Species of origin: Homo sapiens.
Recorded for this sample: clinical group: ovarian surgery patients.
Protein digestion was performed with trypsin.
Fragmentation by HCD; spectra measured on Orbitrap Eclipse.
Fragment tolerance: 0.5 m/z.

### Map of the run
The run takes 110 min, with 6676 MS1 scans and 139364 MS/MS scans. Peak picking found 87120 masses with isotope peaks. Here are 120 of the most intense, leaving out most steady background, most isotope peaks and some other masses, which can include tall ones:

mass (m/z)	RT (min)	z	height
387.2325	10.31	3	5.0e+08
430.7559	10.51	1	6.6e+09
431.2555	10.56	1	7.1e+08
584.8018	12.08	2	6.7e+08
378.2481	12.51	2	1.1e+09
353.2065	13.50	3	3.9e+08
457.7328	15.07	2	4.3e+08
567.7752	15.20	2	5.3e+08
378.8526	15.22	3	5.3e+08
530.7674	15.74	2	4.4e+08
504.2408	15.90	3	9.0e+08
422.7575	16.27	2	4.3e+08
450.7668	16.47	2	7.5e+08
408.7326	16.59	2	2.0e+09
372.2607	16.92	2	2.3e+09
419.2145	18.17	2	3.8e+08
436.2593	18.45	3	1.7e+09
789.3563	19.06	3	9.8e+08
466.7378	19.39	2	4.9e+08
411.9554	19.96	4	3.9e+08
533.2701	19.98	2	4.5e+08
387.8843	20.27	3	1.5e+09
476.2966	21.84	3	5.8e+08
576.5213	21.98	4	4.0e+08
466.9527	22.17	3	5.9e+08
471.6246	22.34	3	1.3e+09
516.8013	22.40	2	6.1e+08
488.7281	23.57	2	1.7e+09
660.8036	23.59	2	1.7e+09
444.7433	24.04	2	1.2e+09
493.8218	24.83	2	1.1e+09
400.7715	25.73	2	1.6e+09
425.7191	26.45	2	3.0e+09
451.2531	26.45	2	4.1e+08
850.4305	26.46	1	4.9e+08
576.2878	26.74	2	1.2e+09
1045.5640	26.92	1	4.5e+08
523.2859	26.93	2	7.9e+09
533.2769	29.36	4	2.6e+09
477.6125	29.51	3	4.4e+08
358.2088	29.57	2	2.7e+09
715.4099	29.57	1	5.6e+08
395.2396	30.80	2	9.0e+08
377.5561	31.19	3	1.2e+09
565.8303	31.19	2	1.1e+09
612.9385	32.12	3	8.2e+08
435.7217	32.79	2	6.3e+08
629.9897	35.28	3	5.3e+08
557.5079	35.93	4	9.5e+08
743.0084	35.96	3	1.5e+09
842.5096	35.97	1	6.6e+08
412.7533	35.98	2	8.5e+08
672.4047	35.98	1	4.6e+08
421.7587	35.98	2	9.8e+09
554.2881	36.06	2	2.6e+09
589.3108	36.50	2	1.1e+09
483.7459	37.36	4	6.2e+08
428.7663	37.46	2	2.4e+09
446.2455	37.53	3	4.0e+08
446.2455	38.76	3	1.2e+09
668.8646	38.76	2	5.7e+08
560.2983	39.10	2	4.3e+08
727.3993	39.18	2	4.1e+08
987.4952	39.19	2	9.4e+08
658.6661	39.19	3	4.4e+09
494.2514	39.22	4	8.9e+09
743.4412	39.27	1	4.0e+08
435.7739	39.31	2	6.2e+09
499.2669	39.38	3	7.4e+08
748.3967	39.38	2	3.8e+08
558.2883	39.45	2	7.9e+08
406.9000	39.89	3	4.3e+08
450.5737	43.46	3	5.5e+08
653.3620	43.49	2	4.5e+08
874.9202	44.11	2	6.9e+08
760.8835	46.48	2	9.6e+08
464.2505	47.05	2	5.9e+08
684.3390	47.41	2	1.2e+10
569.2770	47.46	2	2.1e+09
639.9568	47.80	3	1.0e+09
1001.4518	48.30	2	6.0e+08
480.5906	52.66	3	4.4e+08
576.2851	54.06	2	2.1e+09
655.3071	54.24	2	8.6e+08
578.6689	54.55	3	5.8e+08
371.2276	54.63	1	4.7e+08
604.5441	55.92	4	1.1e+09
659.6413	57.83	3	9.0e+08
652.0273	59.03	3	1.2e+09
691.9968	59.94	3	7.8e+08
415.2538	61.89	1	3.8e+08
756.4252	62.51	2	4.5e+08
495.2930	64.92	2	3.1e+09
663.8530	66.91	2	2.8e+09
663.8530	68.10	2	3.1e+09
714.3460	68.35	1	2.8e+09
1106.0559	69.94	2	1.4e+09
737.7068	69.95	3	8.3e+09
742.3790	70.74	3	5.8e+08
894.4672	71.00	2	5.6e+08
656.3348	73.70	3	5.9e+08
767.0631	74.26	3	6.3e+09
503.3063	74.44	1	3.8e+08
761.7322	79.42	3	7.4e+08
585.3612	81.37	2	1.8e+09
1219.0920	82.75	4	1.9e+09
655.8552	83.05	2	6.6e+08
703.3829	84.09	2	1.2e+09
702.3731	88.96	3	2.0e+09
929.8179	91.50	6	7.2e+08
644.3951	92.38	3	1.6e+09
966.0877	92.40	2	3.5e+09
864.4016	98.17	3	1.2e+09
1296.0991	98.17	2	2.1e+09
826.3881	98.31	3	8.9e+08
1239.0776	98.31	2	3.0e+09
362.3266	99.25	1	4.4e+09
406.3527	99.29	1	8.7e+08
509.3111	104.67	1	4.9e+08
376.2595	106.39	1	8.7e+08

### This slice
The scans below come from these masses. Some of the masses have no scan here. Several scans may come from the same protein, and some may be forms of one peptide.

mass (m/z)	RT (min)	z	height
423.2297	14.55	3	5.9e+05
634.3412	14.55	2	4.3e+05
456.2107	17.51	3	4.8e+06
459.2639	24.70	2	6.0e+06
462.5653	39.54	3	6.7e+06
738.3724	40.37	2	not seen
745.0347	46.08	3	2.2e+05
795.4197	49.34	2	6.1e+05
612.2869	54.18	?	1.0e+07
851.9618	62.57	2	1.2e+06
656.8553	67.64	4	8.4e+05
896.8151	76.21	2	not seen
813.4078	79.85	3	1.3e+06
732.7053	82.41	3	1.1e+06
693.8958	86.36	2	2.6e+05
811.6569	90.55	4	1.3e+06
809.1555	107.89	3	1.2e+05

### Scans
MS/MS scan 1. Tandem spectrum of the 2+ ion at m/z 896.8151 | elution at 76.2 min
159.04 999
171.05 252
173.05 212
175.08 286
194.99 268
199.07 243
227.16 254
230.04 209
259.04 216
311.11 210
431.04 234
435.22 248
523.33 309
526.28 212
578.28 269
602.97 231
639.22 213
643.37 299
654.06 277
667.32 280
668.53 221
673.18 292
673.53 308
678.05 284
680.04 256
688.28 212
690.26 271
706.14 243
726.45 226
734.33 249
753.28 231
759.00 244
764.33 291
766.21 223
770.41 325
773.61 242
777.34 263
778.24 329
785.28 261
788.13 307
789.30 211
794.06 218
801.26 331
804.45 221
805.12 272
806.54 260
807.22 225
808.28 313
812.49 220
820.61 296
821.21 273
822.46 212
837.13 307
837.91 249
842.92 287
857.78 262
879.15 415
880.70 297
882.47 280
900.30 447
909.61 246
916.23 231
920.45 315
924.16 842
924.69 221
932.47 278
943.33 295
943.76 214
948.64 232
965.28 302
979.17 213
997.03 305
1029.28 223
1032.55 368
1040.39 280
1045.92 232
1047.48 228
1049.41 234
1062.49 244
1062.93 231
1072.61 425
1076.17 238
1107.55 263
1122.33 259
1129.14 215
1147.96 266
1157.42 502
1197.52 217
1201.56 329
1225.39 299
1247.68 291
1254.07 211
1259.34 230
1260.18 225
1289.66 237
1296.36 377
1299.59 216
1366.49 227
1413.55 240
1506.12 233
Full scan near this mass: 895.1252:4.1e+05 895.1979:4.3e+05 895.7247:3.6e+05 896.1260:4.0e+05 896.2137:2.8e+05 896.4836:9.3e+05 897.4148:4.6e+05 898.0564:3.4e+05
Candidates: unknown

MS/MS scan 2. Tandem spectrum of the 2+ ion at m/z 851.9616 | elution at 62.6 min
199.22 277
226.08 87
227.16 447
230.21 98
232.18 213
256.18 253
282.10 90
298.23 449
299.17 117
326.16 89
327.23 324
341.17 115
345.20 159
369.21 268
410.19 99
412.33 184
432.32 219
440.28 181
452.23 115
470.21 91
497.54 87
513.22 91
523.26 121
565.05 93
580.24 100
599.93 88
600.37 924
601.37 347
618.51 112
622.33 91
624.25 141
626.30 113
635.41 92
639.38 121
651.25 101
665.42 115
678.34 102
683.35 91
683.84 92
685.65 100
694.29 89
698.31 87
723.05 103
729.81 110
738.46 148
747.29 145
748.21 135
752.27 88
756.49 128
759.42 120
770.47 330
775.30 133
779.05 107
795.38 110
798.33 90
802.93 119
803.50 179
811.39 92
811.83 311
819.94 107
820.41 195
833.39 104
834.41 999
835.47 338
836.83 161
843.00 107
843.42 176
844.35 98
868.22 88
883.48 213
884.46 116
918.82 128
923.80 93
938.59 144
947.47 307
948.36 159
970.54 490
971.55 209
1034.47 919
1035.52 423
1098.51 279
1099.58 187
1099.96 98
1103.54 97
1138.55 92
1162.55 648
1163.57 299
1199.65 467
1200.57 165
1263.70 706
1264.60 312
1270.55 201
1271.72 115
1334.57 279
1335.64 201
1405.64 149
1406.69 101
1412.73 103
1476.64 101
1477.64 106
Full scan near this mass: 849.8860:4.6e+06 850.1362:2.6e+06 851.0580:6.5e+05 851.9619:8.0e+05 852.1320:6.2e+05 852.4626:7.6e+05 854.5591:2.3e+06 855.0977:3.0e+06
Candidates:
1) LLAAATQSLSM[Oxidation]PASLGR (confidence 0.99)
Ion assignments:
232.18,y2
345.20,y3
432.32,y4
600.37,y6
747.29,y7
834.41,y8
947.47,y9
1034.47,y10
1162.55,y11
1263.70,y12
1334.57,y13
1405.64,y14
1476.64,y15
795.38,y16++
227.16,b2
298.23,b3
369.21,b4
440.28,b5
756.49,b8
1103.54,b11
327.23,y3-H2O
523.26,b6-H2O
738.46,b8-H2O
938.59,b10-H2O
199.22,a2
341.17,a4
412.33,a5
843.00,parent-H2O++
601.37,y6 13C
835.47,y8 13C
948.36,y9 13C
1035.52,y10 13C
1163.57,y11 13C
1264.60,y12 13C
1335.64,y13 13C
1406.69,y14 13C
1477.64,y15 13C

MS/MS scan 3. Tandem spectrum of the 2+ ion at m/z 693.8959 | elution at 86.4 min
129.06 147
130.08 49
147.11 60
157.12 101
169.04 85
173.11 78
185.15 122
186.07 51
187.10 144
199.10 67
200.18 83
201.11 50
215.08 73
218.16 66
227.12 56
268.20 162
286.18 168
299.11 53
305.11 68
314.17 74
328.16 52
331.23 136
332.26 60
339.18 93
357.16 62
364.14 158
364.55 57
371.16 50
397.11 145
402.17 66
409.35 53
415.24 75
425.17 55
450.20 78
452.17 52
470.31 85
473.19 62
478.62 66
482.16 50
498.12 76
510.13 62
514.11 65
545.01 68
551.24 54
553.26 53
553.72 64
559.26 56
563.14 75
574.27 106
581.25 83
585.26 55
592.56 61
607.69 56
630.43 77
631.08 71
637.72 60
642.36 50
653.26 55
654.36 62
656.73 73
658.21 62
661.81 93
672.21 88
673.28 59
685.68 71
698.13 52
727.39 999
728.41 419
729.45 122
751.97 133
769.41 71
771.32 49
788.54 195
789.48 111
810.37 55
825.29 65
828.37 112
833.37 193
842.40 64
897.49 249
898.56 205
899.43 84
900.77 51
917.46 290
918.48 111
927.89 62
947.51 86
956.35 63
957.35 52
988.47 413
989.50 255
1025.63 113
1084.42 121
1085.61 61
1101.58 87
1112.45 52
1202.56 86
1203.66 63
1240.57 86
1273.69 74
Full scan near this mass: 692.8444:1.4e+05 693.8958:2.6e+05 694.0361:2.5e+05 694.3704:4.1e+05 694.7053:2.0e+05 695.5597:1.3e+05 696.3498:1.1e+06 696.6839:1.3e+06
Candidates:
1) LATLAEDVTAALAK (confidence 0.99)
Ion assignments:
147.11,y1
218.16,y2
331.23,y3
402.17,y4
473.19,y5
574.27,y6
788.54,y8
917.46,y9
988.47,y10
1101.58,y11
1202.56,y12
1273.69,y13
185.15,b2
286.18,b3
470.31,b5
1240.57,b13
129.06,y1-H2O
200.18,y2-H2O
314.17,y3-NH3
268.20,b3-H2O
581.25,b6-H2O
157.12,a2
789.48,y8 13C
918.48,y9 13C
989.50,y10 13C
1203.66,y12 13C

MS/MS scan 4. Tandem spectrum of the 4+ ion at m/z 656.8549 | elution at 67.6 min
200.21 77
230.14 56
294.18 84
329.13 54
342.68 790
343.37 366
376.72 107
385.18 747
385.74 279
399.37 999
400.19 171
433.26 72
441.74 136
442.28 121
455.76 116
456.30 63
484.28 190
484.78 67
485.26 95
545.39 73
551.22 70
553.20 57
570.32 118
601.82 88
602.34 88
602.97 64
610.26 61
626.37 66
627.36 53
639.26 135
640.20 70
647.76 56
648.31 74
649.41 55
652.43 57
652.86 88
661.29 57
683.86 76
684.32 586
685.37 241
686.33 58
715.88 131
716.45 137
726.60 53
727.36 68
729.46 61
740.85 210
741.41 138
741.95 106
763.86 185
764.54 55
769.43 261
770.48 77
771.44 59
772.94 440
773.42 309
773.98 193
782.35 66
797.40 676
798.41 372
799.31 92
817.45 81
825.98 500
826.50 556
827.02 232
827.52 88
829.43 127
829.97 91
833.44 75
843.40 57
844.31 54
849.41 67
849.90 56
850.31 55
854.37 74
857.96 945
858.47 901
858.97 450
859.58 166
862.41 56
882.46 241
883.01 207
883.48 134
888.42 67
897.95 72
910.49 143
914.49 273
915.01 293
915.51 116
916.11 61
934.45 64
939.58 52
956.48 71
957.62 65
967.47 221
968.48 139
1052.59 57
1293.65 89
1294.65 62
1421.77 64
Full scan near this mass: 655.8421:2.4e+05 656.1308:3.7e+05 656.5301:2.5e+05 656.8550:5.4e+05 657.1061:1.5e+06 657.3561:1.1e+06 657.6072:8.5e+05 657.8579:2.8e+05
Candidates:
1) FRHENIIGINDIIRAPTIEQM[Oxidation]K (confidence 0.99)
Ion assignments:
294.18,y2
551.22,y4
862.41,y7
545.39,y9++
601.82,y10++
715.88,y12++
772.94,y13++
829.43,y14++
857.96,y15++
914.49,y16++
826.50,y21+++
570.32,b4
684.32,b5
342.68,b5++
797.40,b6
399.37,b6++
910.49,b7
455.76,b7++
967.47,b8
484.28,b8++
763.86,y13-H2O++
553.20,b4-NH3
769.43,a6
882.46,b15++ or a7
685.37,b5 13C
798.41,b6 13C
968.48,b8 13C

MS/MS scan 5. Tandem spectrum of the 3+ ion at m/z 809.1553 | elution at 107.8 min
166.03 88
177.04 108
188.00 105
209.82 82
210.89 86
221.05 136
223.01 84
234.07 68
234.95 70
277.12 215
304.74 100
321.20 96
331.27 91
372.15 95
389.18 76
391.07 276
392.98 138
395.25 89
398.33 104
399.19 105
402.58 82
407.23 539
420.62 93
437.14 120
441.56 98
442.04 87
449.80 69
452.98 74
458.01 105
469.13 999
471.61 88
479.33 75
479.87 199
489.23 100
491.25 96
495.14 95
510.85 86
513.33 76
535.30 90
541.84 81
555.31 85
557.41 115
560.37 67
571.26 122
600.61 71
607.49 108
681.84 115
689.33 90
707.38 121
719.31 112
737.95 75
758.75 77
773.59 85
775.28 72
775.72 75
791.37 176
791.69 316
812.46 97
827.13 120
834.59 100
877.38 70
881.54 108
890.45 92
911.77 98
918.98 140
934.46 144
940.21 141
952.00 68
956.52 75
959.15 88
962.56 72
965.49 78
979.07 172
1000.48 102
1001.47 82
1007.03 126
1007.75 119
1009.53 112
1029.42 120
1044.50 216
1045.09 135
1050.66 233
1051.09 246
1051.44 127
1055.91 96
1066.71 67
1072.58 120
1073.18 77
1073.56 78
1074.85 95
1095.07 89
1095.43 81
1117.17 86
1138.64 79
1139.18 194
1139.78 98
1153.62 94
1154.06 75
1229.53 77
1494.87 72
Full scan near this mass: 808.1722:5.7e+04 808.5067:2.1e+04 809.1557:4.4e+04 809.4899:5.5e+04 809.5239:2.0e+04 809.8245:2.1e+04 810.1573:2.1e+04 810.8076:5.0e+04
Candidates: no confident match

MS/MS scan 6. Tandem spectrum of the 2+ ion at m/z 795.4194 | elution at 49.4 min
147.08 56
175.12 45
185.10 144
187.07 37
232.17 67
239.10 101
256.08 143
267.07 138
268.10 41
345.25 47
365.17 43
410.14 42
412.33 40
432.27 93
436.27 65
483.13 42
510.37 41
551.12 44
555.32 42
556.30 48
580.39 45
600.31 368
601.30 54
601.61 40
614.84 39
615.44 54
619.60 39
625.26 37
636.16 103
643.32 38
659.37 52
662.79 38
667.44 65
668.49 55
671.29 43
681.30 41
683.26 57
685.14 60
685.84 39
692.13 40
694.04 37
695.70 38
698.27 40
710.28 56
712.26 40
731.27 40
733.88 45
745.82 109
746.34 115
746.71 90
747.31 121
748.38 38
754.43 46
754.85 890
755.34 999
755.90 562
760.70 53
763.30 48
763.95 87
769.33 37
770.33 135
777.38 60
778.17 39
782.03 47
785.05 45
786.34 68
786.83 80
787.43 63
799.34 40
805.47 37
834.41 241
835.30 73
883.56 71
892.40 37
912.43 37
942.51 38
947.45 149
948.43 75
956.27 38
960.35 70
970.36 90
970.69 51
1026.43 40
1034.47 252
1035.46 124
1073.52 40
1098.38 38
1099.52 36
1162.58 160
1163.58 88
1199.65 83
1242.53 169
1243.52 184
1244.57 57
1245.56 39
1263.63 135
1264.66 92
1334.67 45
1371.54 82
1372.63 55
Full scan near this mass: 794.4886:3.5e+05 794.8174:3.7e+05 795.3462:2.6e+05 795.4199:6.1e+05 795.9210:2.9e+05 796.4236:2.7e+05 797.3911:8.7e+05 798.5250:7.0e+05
Compared with scan 2, the neutral mass is about 113.08 Da lighter. The peaks in common include that scan's y6, y7, y8, y9, y10, y11, y12 and y13. Shifted by that mass: scan 2's b3 to 185.10 (b2 here), b4 to 256.08 (b3 here), b8 to 643.32 (b7 here).
Candidates:
1) LAAATQSLSM[Oxidation]PASLGR (confidence 0.99)
Ion assignments:
175.12,y1
232.17,y2
345.25,y3
432.27,y4
600.31,y6
747.31,y7
834.41,y8
947.45,y9
1034.47,y10
1162.58,y11
1263.63,y12
1334.67,y13
185.10,b2
256.08,b3
556.30,b6
643.32,b7
239.10,b3-NH3
410.14,b5-H2O
625.26,b7-H2O
601.30,y6 13C
748.38,y7 13C
835.30,y8 13C
948.43,y9 13C
1035.46,y10 13C
1163.58,y11 13C
1264.66,y12 13C

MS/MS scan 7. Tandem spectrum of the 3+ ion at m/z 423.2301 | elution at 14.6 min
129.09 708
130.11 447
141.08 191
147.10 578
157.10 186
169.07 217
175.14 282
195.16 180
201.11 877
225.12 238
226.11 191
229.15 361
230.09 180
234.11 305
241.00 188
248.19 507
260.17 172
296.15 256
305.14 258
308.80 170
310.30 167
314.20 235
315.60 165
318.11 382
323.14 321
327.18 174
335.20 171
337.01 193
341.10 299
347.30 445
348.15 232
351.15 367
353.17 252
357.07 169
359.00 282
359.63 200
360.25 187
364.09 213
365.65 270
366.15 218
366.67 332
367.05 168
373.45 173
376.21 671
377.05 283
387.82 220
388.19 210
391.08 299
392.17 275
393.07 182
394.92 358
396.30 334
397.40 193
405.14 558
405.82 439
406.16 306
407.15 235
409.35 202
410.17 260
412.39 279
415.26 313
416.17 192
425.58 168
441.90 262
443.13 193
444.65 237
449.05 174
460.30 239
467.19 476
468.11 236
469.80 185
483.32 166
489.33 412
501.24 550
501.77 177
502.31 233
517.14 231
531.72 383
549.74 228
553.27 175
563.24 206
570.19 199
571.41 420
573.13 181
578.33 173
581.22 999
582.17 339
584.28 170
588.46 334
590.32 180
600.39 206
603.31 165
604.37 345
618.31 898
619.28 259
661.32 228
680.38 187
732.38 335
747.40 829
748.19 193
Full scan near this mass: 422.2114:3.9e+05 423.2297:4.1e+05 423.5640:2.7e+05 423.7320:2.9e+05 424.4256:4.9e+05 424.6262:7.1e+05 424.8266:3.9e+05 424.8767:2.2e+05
Candidates:
1) HSAGGGNVQIVTK (confidence 0.99)
Ion assignments:
147.10,y1
248.19,y2
347.30,y3
460.30,y4
588.46,y5
225.12,b2
296.15,b3
353.17,b4
410.17,b5
467.19,b6
234.11,b6++
581.22,b7
680.38,b8
129.09,y1-H2O
335.20,b4-H2O or y6-H2O++
582.17,b7 13C

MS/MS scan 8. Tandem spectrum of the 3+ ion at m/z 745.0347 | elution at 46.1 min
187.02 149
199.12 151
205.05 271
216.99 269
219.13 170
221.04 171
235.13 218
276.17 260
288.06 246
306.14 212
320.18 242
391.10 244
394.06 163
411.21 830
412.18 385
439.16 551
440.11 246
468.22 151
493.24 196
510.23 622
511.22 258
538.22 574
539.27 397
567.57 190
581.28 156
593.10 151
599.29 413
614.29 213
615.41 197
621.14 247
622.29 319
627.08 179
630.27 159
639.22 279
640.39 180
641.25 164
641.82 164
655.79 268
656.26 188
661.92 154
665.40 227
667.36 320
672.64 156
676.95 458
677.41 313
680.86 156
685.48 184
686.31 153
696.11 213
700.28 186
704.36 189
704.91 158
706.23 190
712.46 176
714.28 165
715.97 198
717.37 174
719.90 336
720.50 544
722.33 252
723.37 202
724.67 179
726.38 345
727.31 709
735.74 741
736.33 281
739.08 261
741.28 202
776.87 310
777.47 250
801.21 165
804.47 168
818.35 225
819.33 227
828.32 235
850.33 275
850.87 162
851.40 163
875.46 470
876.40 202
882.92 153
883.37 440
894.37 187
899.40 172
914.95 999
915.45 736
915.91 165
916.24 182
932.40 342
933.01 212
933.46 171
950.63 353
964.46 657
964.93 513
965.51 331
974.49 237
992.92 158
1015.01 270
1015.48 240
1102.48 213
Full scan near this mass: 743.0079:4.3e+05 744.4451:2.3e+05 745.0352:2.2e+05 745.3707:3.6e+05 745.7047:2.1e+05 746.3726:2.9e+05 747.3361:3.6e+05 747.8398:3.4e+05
Candidates:
1) AAARDVTLENRLQNM[Oxidation]EVTDA (confidence 0.99)
Ion assignments:
205.05,y2
306.14,y3
932.40,y16++
685.48,b7
599.29,b11++
655.79,b12++
719.90,b13++
776.87,b14++
914.95,b16++
964.46,b17++
1015.01,b18++
677.41,b18+++
187.02,y2-H2O
468.22,b5-NH3
667.36,b7-H2O

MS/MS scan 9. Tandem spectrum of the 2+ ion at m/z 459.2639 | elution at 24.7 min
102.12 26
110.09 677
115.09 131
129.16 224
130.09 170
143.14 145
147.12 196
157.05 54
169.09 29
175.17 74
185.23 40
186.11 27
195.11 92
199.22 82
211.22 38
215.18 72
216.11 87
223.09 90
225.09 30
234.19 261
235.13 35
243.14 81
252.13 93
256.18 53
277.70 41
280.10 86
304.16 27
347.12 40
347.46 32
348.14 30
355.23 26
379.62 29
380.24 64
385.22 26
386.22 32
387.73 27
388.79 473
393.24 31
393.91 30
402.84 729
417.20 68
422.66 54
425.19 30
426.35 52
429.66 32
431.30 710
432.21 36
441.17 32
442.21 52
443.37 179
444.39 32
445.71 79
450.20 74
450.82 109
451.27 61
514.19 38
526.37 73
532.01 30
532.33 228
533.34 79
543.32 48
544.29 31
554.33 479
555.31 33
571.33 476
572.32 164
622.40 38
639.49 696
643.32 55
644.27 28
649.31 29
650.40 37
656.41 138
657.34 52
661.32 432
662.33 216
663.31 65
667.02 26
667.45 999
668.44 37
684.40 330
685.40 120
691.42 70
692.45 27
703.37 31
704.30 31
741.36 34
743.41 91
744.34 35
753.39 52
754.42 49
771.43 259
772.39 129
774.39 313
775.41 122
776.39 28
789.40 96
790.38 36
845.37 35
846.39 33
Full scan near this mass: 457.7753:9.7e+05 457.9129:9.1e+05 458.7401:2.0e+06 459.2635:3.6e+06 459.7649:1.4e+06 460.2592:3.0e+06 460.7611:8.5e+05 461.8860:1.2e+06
Candidates:
1) RVWELSK (confidence 0.60)
Ion assignments:
147.12,y1
234.19,y2
662.33,y5
256.18,b2
442.21,b3
571.33,b4
684.40,b5
771.43,b6
216.11,y2-H2O
425.19,b3-NH3
554.33,b4-NH3
753.39,b6-H2O
656.41,a5
129.16,a1 or y1-H2O
743.41,y6-H2O or a6
555.31,b4-NH3 13C
572.32,b4 13C
663.31,y5 13C
685.40,b5 13C
772.39,b6 13C

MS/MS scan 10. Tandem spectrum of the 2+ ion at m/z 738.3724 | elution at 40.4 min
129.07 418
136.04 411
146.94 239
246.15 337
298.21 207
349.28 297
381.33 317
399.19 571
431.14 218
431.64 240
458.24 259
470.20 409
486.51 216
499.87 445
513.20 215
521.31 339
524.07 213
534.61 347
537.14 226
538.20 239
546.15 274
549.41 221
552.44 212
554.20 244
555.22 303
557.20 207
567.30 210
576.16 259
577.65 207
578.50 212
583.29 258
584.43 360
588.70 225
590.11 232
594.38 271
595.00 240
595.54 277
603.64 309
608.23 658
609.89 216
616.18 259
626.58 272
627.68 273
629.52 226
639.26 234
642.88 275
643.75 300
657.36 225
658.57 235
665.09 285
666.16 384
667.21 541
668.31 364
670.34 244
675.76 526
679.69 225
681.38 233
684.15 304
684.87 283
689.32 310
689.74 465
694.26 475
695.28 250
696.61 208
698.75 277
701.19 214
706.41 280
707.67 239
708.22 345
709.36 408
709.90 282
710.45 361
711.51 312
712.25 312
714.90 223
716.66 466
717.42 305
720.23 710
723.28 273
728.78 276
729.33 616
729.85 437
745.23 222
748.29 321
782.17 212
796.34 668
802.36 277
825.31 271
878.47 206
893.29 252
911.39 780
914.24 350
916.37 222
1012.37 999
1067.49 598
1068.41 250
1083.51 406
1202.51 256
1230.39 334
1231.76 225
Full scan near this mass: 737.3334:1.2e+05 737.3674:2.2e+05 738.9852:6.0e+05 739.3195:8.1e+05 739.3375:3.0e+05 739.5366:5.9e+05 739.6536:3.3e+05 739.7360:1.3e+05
Candidates:
1) RTPDLPEEEYVK (confidence 0.99)
Ion assignments:
146.94,y1
246.15,y2
538.20,y4
667.21,y5
796.34,y6
893.29,y7
609.89,y10++
470.20,b4
583.29,b5
1067.49,b9
1230.39,b10
129.07,a1 or y1-H2O
729.33,parent-H2O++
136.04,Imm-Y
1068.41,b9 13C

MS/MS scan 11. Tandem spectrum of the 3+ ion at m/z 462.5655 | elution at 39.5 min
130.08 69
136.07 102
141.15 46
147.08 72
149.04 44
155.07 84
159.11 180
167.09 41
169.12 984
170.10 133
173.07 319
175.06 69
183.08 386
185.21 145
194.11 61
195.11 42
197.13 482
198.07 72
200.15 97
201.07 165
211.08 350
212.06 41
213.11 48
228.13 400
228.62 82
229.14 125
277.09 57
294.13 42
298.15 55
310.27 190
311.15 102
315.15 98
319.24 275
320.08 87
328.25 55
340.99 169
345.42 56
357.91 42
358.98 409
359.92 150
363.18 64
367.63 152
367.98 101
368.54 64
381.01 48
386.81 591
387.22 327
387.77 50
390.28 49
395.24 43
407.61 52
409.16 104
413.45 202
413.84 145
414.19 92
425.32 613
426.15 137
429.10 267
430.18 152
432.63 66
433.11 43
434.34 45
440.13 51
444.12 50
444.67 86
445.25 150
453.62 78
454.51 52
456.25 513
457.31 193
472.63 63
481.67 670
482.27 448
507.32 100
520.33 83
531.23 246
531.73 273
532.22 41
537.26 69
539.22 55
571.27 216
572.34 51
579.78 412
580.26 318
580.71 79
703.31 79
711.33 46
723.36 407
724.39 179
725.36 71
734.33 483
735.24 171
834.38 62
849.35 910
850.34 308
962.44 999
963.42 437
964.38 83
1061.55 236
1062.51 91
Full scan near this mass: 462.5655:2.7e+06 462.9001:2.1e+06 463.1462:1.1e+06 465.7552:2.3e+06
Candidates:
1) LNPVLDYDHGSR (confidence 0.99)
Ion assignments:
175.06,y1
319.24,y3
456.25,y4
228.62,y4++
571.27,y5
734.33,y6
367.63,y6++
849.35,y7
425.32,y7++
962.44,y8
481.67,y8++
1061.55,y9
531.73,y9++
579.78,y10++
387.22,y10+++
228.13,b2
537.26,b5
211.08,b2-NH3
520.33,b5-NH3
200.15,a2
136.07,Imm-Y
457.31,y4 13C
572.34,y5 13C
735.24,y6 13C
850.34,y7 13C
963.42,y8 13C
1062.51,y9 13C

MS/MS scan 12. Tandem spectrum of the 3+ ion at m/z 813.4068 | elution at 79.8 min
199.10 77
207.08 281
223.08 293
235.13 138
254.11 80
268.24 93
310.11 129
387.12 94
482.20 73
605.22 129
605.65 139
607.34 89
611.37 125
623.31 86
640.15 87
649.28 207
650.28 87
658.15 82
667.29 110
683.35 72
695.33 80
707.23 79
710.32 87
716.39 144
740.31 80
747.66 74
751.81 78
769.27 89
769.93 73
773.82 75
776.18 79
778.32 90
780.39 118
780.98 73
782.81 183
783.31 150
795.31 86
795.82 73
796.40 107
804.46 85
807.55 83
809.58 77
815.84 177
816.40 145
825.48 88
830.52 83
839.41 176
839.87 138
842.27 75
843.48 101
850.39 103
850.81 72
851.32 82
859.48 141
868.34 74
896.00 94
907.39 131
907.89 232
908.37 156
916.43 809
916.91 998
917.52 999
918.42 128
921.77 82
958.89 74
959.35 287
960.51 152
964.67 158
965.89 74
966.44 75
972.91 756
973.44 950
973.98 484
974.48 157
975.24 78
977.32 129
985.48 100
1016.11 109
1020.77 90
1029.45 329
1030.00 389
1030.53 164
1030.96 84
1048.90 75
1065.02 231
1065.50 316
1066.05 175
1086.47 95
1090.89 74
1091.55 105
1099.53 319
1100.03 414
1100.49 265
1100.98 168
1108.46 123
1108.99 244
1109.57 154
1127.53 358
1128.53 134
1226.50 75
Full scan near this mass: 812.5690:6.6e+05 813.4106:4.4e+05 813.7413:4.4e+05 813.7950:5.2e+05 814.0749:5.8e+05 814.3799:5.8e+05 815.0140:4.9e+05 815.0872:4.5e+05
Candidates:
1) GPLPLSSQHRGDADQASNILASFG (confidence 0.98)
Ion assignments:
223.08,y2
310.11,y3
607.34,y6
268.24,b3
917.52,b9
623.31,b12++
716.39,b14++
815.84,b16++
859.48,b17++
916.91,b18++
973.44,b19++
1030.00,b20++
1065.50,b21++
1108.46,b22++
1099.53,b22-H2O++
780.39,b8 or b15++
918.42,b9 13C

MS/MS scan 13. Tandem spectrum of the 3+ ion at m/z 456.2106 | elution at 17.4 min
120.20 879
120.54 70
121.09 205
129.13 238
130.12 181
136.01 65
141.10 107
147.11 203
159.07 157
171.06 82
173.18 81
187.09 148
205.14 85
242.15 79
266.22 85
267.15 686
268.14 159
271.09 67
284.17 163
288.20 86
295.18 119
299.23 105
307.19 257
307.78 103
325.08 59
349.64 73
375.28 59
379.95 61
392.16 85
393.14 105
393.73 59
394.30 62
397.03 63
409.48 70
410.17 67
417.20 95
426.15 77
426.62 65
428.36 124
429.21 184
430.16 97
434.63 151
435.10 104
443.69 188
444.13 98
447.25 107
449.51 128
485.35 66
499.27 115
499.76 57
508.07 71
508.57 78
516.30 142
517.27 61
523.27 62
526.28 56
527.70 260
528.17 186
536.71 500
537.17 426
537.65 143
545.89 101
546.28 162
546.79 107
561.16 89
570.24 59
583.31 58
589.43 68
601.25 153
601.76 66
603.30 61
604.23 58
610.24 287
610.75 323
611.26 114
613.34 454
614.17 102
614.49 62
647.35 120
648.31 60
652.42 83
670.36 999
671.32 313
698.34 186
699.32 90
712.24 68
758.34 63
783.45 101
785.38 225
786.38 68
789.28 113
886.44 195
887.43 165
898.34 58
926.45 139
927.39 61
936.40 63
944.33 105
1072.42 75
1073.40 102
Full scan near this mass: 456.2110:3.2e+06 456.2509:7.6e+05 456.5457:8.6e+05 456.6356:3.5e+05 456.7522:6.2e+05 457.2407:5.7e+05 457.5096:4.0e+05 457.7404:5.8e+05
Candidates:
1) FFGETSHNYHK (confidence 0.99)
Ion assignments:
147.11,y1
284.17,y2
447.25,y3
561.16,y4
698.34,y5
349.64,y5++
785.38,y6
393.14,y6++
886.44,y7
443.69,y7++
1072.42,y9
536.71,y9++
610.24,y10++
295.18,b2
129.13,y1-H2O
429.21,y3-H2O
267.15,a2
120.20,Imm-F
136.01,Imm-Y
699.32,y5 13C
786.38,y6 13C

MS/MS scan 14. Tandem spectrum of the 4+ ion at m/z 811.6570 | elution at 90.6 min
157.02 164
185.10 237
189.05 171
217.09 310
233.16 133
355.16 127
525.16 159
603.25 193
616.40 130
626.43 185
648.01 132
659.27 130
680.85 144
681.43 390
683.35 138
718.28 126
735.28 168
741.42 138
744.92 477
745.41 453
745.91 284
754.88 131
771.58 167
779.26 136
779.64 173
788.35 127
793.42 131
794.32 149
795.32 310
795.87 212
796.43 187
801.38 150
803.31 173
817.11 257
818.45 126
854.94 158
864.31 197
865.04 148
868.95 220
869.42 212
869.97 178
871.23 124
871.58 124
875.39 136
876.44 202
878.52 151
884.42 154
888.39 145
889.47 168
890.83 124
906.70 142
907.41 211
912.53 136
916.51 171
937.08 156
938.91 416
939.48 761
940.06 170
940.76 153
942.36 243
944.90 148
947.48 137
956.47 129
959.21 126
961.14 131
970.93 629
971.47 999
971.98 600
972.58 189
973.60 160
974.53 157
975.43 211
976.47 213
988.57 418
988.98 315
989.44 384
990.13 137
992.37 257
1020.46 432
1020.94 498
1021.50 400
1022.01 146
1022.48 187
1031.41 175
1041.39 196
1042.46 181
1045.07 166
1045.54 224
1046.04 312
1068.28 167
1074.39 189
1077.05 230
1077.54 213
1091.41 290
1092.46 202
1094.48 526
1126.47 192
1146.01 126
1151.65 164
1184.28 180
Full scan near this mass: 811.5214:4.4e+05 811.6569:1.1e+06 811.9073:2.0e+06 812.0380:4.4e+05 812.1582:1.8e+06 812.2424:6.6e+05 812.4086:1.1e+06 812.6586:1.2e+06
Candidates:
1) SELSGNFEQVIVGM[Oxidation]M[Oxidation]TPTVLYDVQELRR (confidence 0.90)
Ion assignments:
744.92,y12++
795.32,y13++
868.95,y14++
942.36,y15++
971.47,y16++
1020.94,y17++
1077.05,y18++
1126.47,y19++
217.09,b2
735.28,b7
864.31,b8
992.37,b9
1091.41,b10
878.52,b16++
683.35,y5-H2O
189.05,a2
718.28,b7-NH3 or y18+++
1074.39,b10-NH3 or b20-H2O++
1092.46,b10 13C

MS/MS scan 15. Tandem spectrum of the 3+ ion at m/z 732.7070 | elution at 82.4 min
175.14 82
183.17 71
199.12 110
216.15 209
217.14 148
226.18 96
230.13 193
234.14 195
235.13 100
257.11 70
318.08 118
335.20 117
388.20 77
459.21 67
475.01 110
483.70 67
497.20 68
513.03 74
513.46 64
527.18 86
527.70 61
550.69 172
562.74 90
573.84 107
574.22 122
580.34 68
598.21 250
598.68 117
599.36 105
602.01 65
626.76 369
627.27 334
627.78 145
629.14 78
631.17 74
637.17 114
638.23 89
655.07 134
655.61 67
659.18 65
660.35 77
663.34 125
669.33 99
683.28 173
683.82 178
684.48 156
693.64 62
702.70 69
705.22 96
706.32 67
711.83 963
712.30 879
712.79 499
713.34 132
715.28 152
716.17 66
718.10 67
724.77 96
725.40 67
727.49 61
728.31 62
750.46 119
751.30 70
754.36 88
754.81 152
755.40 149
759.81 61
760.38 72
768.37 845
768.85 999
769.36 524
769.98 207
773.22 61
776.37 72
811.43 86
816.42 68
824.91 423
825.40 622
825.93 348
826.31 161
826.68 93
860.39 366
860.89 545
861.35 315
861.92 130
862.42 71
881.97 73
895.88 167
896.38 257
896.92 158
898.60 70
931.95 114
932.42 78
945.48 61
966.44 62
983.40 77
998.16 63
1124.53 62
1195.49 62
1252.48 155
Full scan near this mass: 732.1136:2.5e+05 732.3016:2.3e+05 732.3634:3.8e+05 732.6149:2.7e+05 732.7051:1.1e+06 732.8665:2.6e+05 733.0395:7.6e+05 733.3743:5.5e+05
Candidates:
1) DSQGHGRDLSAAGIGLLAAATQS (confidence 0.99)
Ion assignments:
234.14,y2
335.20,y3
966.44,b9
483.70,b9++
527.18,b10++
1124.53,b11
562.74,b11++
1195.49,b12
598.68,b12++
1252.48,b13
626.76,b13++
683.82,b14++
711.83,b15++
768.85,b16++
825.40,b17++
860.89,b18++
574.22,b18+++
931.95,b20++
216.15,y2-H2O
318.08,y3-NH3
459.21,y5-H2O
175.14,a2
895.88,b19++ or y19-H2O++

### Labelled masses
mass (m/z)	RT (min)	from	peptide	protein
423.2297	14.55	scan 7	HSAGGGNVQIVTK	MAP2
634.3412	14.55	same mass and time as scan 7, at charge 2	HSAGGGNVQIVTK	MAP2
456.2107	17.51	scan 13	FFGETSHNYHK	MATR3
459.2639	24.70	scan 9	RVWELSK (uncertain)	-
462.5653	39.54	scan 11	LNPVLDYDHGSR	MATR3
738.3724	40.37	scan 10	RTPDLPEEEYVK	TERF2IP
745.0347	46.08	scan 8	AAARDVTLENRLQNM[Oxidation]EVTDA	SARS1
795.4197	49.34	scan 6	LAAATQSLSM[Oxidation]PASLGR	MATR3
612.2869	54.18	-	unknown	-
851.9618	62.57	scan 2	LLAAATQSLSM[Oxidation]PASLGR	MATR3
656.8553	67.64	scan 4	FRHENIIGINDIIRAPTIEQM[Oxidation]K	MAPK1
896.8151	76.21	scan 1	unknown	-
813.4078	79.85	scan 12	GPLPLSSQHRGDADQASNILASFG	MATR3
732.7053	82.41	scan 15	DSQGHGRDLSAAGIGLLAAATQS	MATR3
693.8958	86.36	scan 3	LATLAEDVTAALAK	MAP2 (or a close relative)
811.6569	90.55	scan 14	SELSGNFEQVIVGM[Oxidation]M[Oxidation]TPTVLYDVQELRR	ANXA4
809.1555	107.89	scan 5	unknown	-

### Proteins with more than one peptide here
- Scans 2, 6, 11, 12, 13 and 15: 6 peptides of Matrin-3 (MATR3, P43243). These scans cover residues 13-44, 93-116, 196-207 and 235-245 of its 847 residues.
- Scans 3 and 7: 2 peptides of Isoform 4 of Microtubule-associated protein 2 (MAP2, P11137-4). These scans cover residues 417-429 and 543-556 of its 559 residues. 1 of the peptides could also come from a close relative.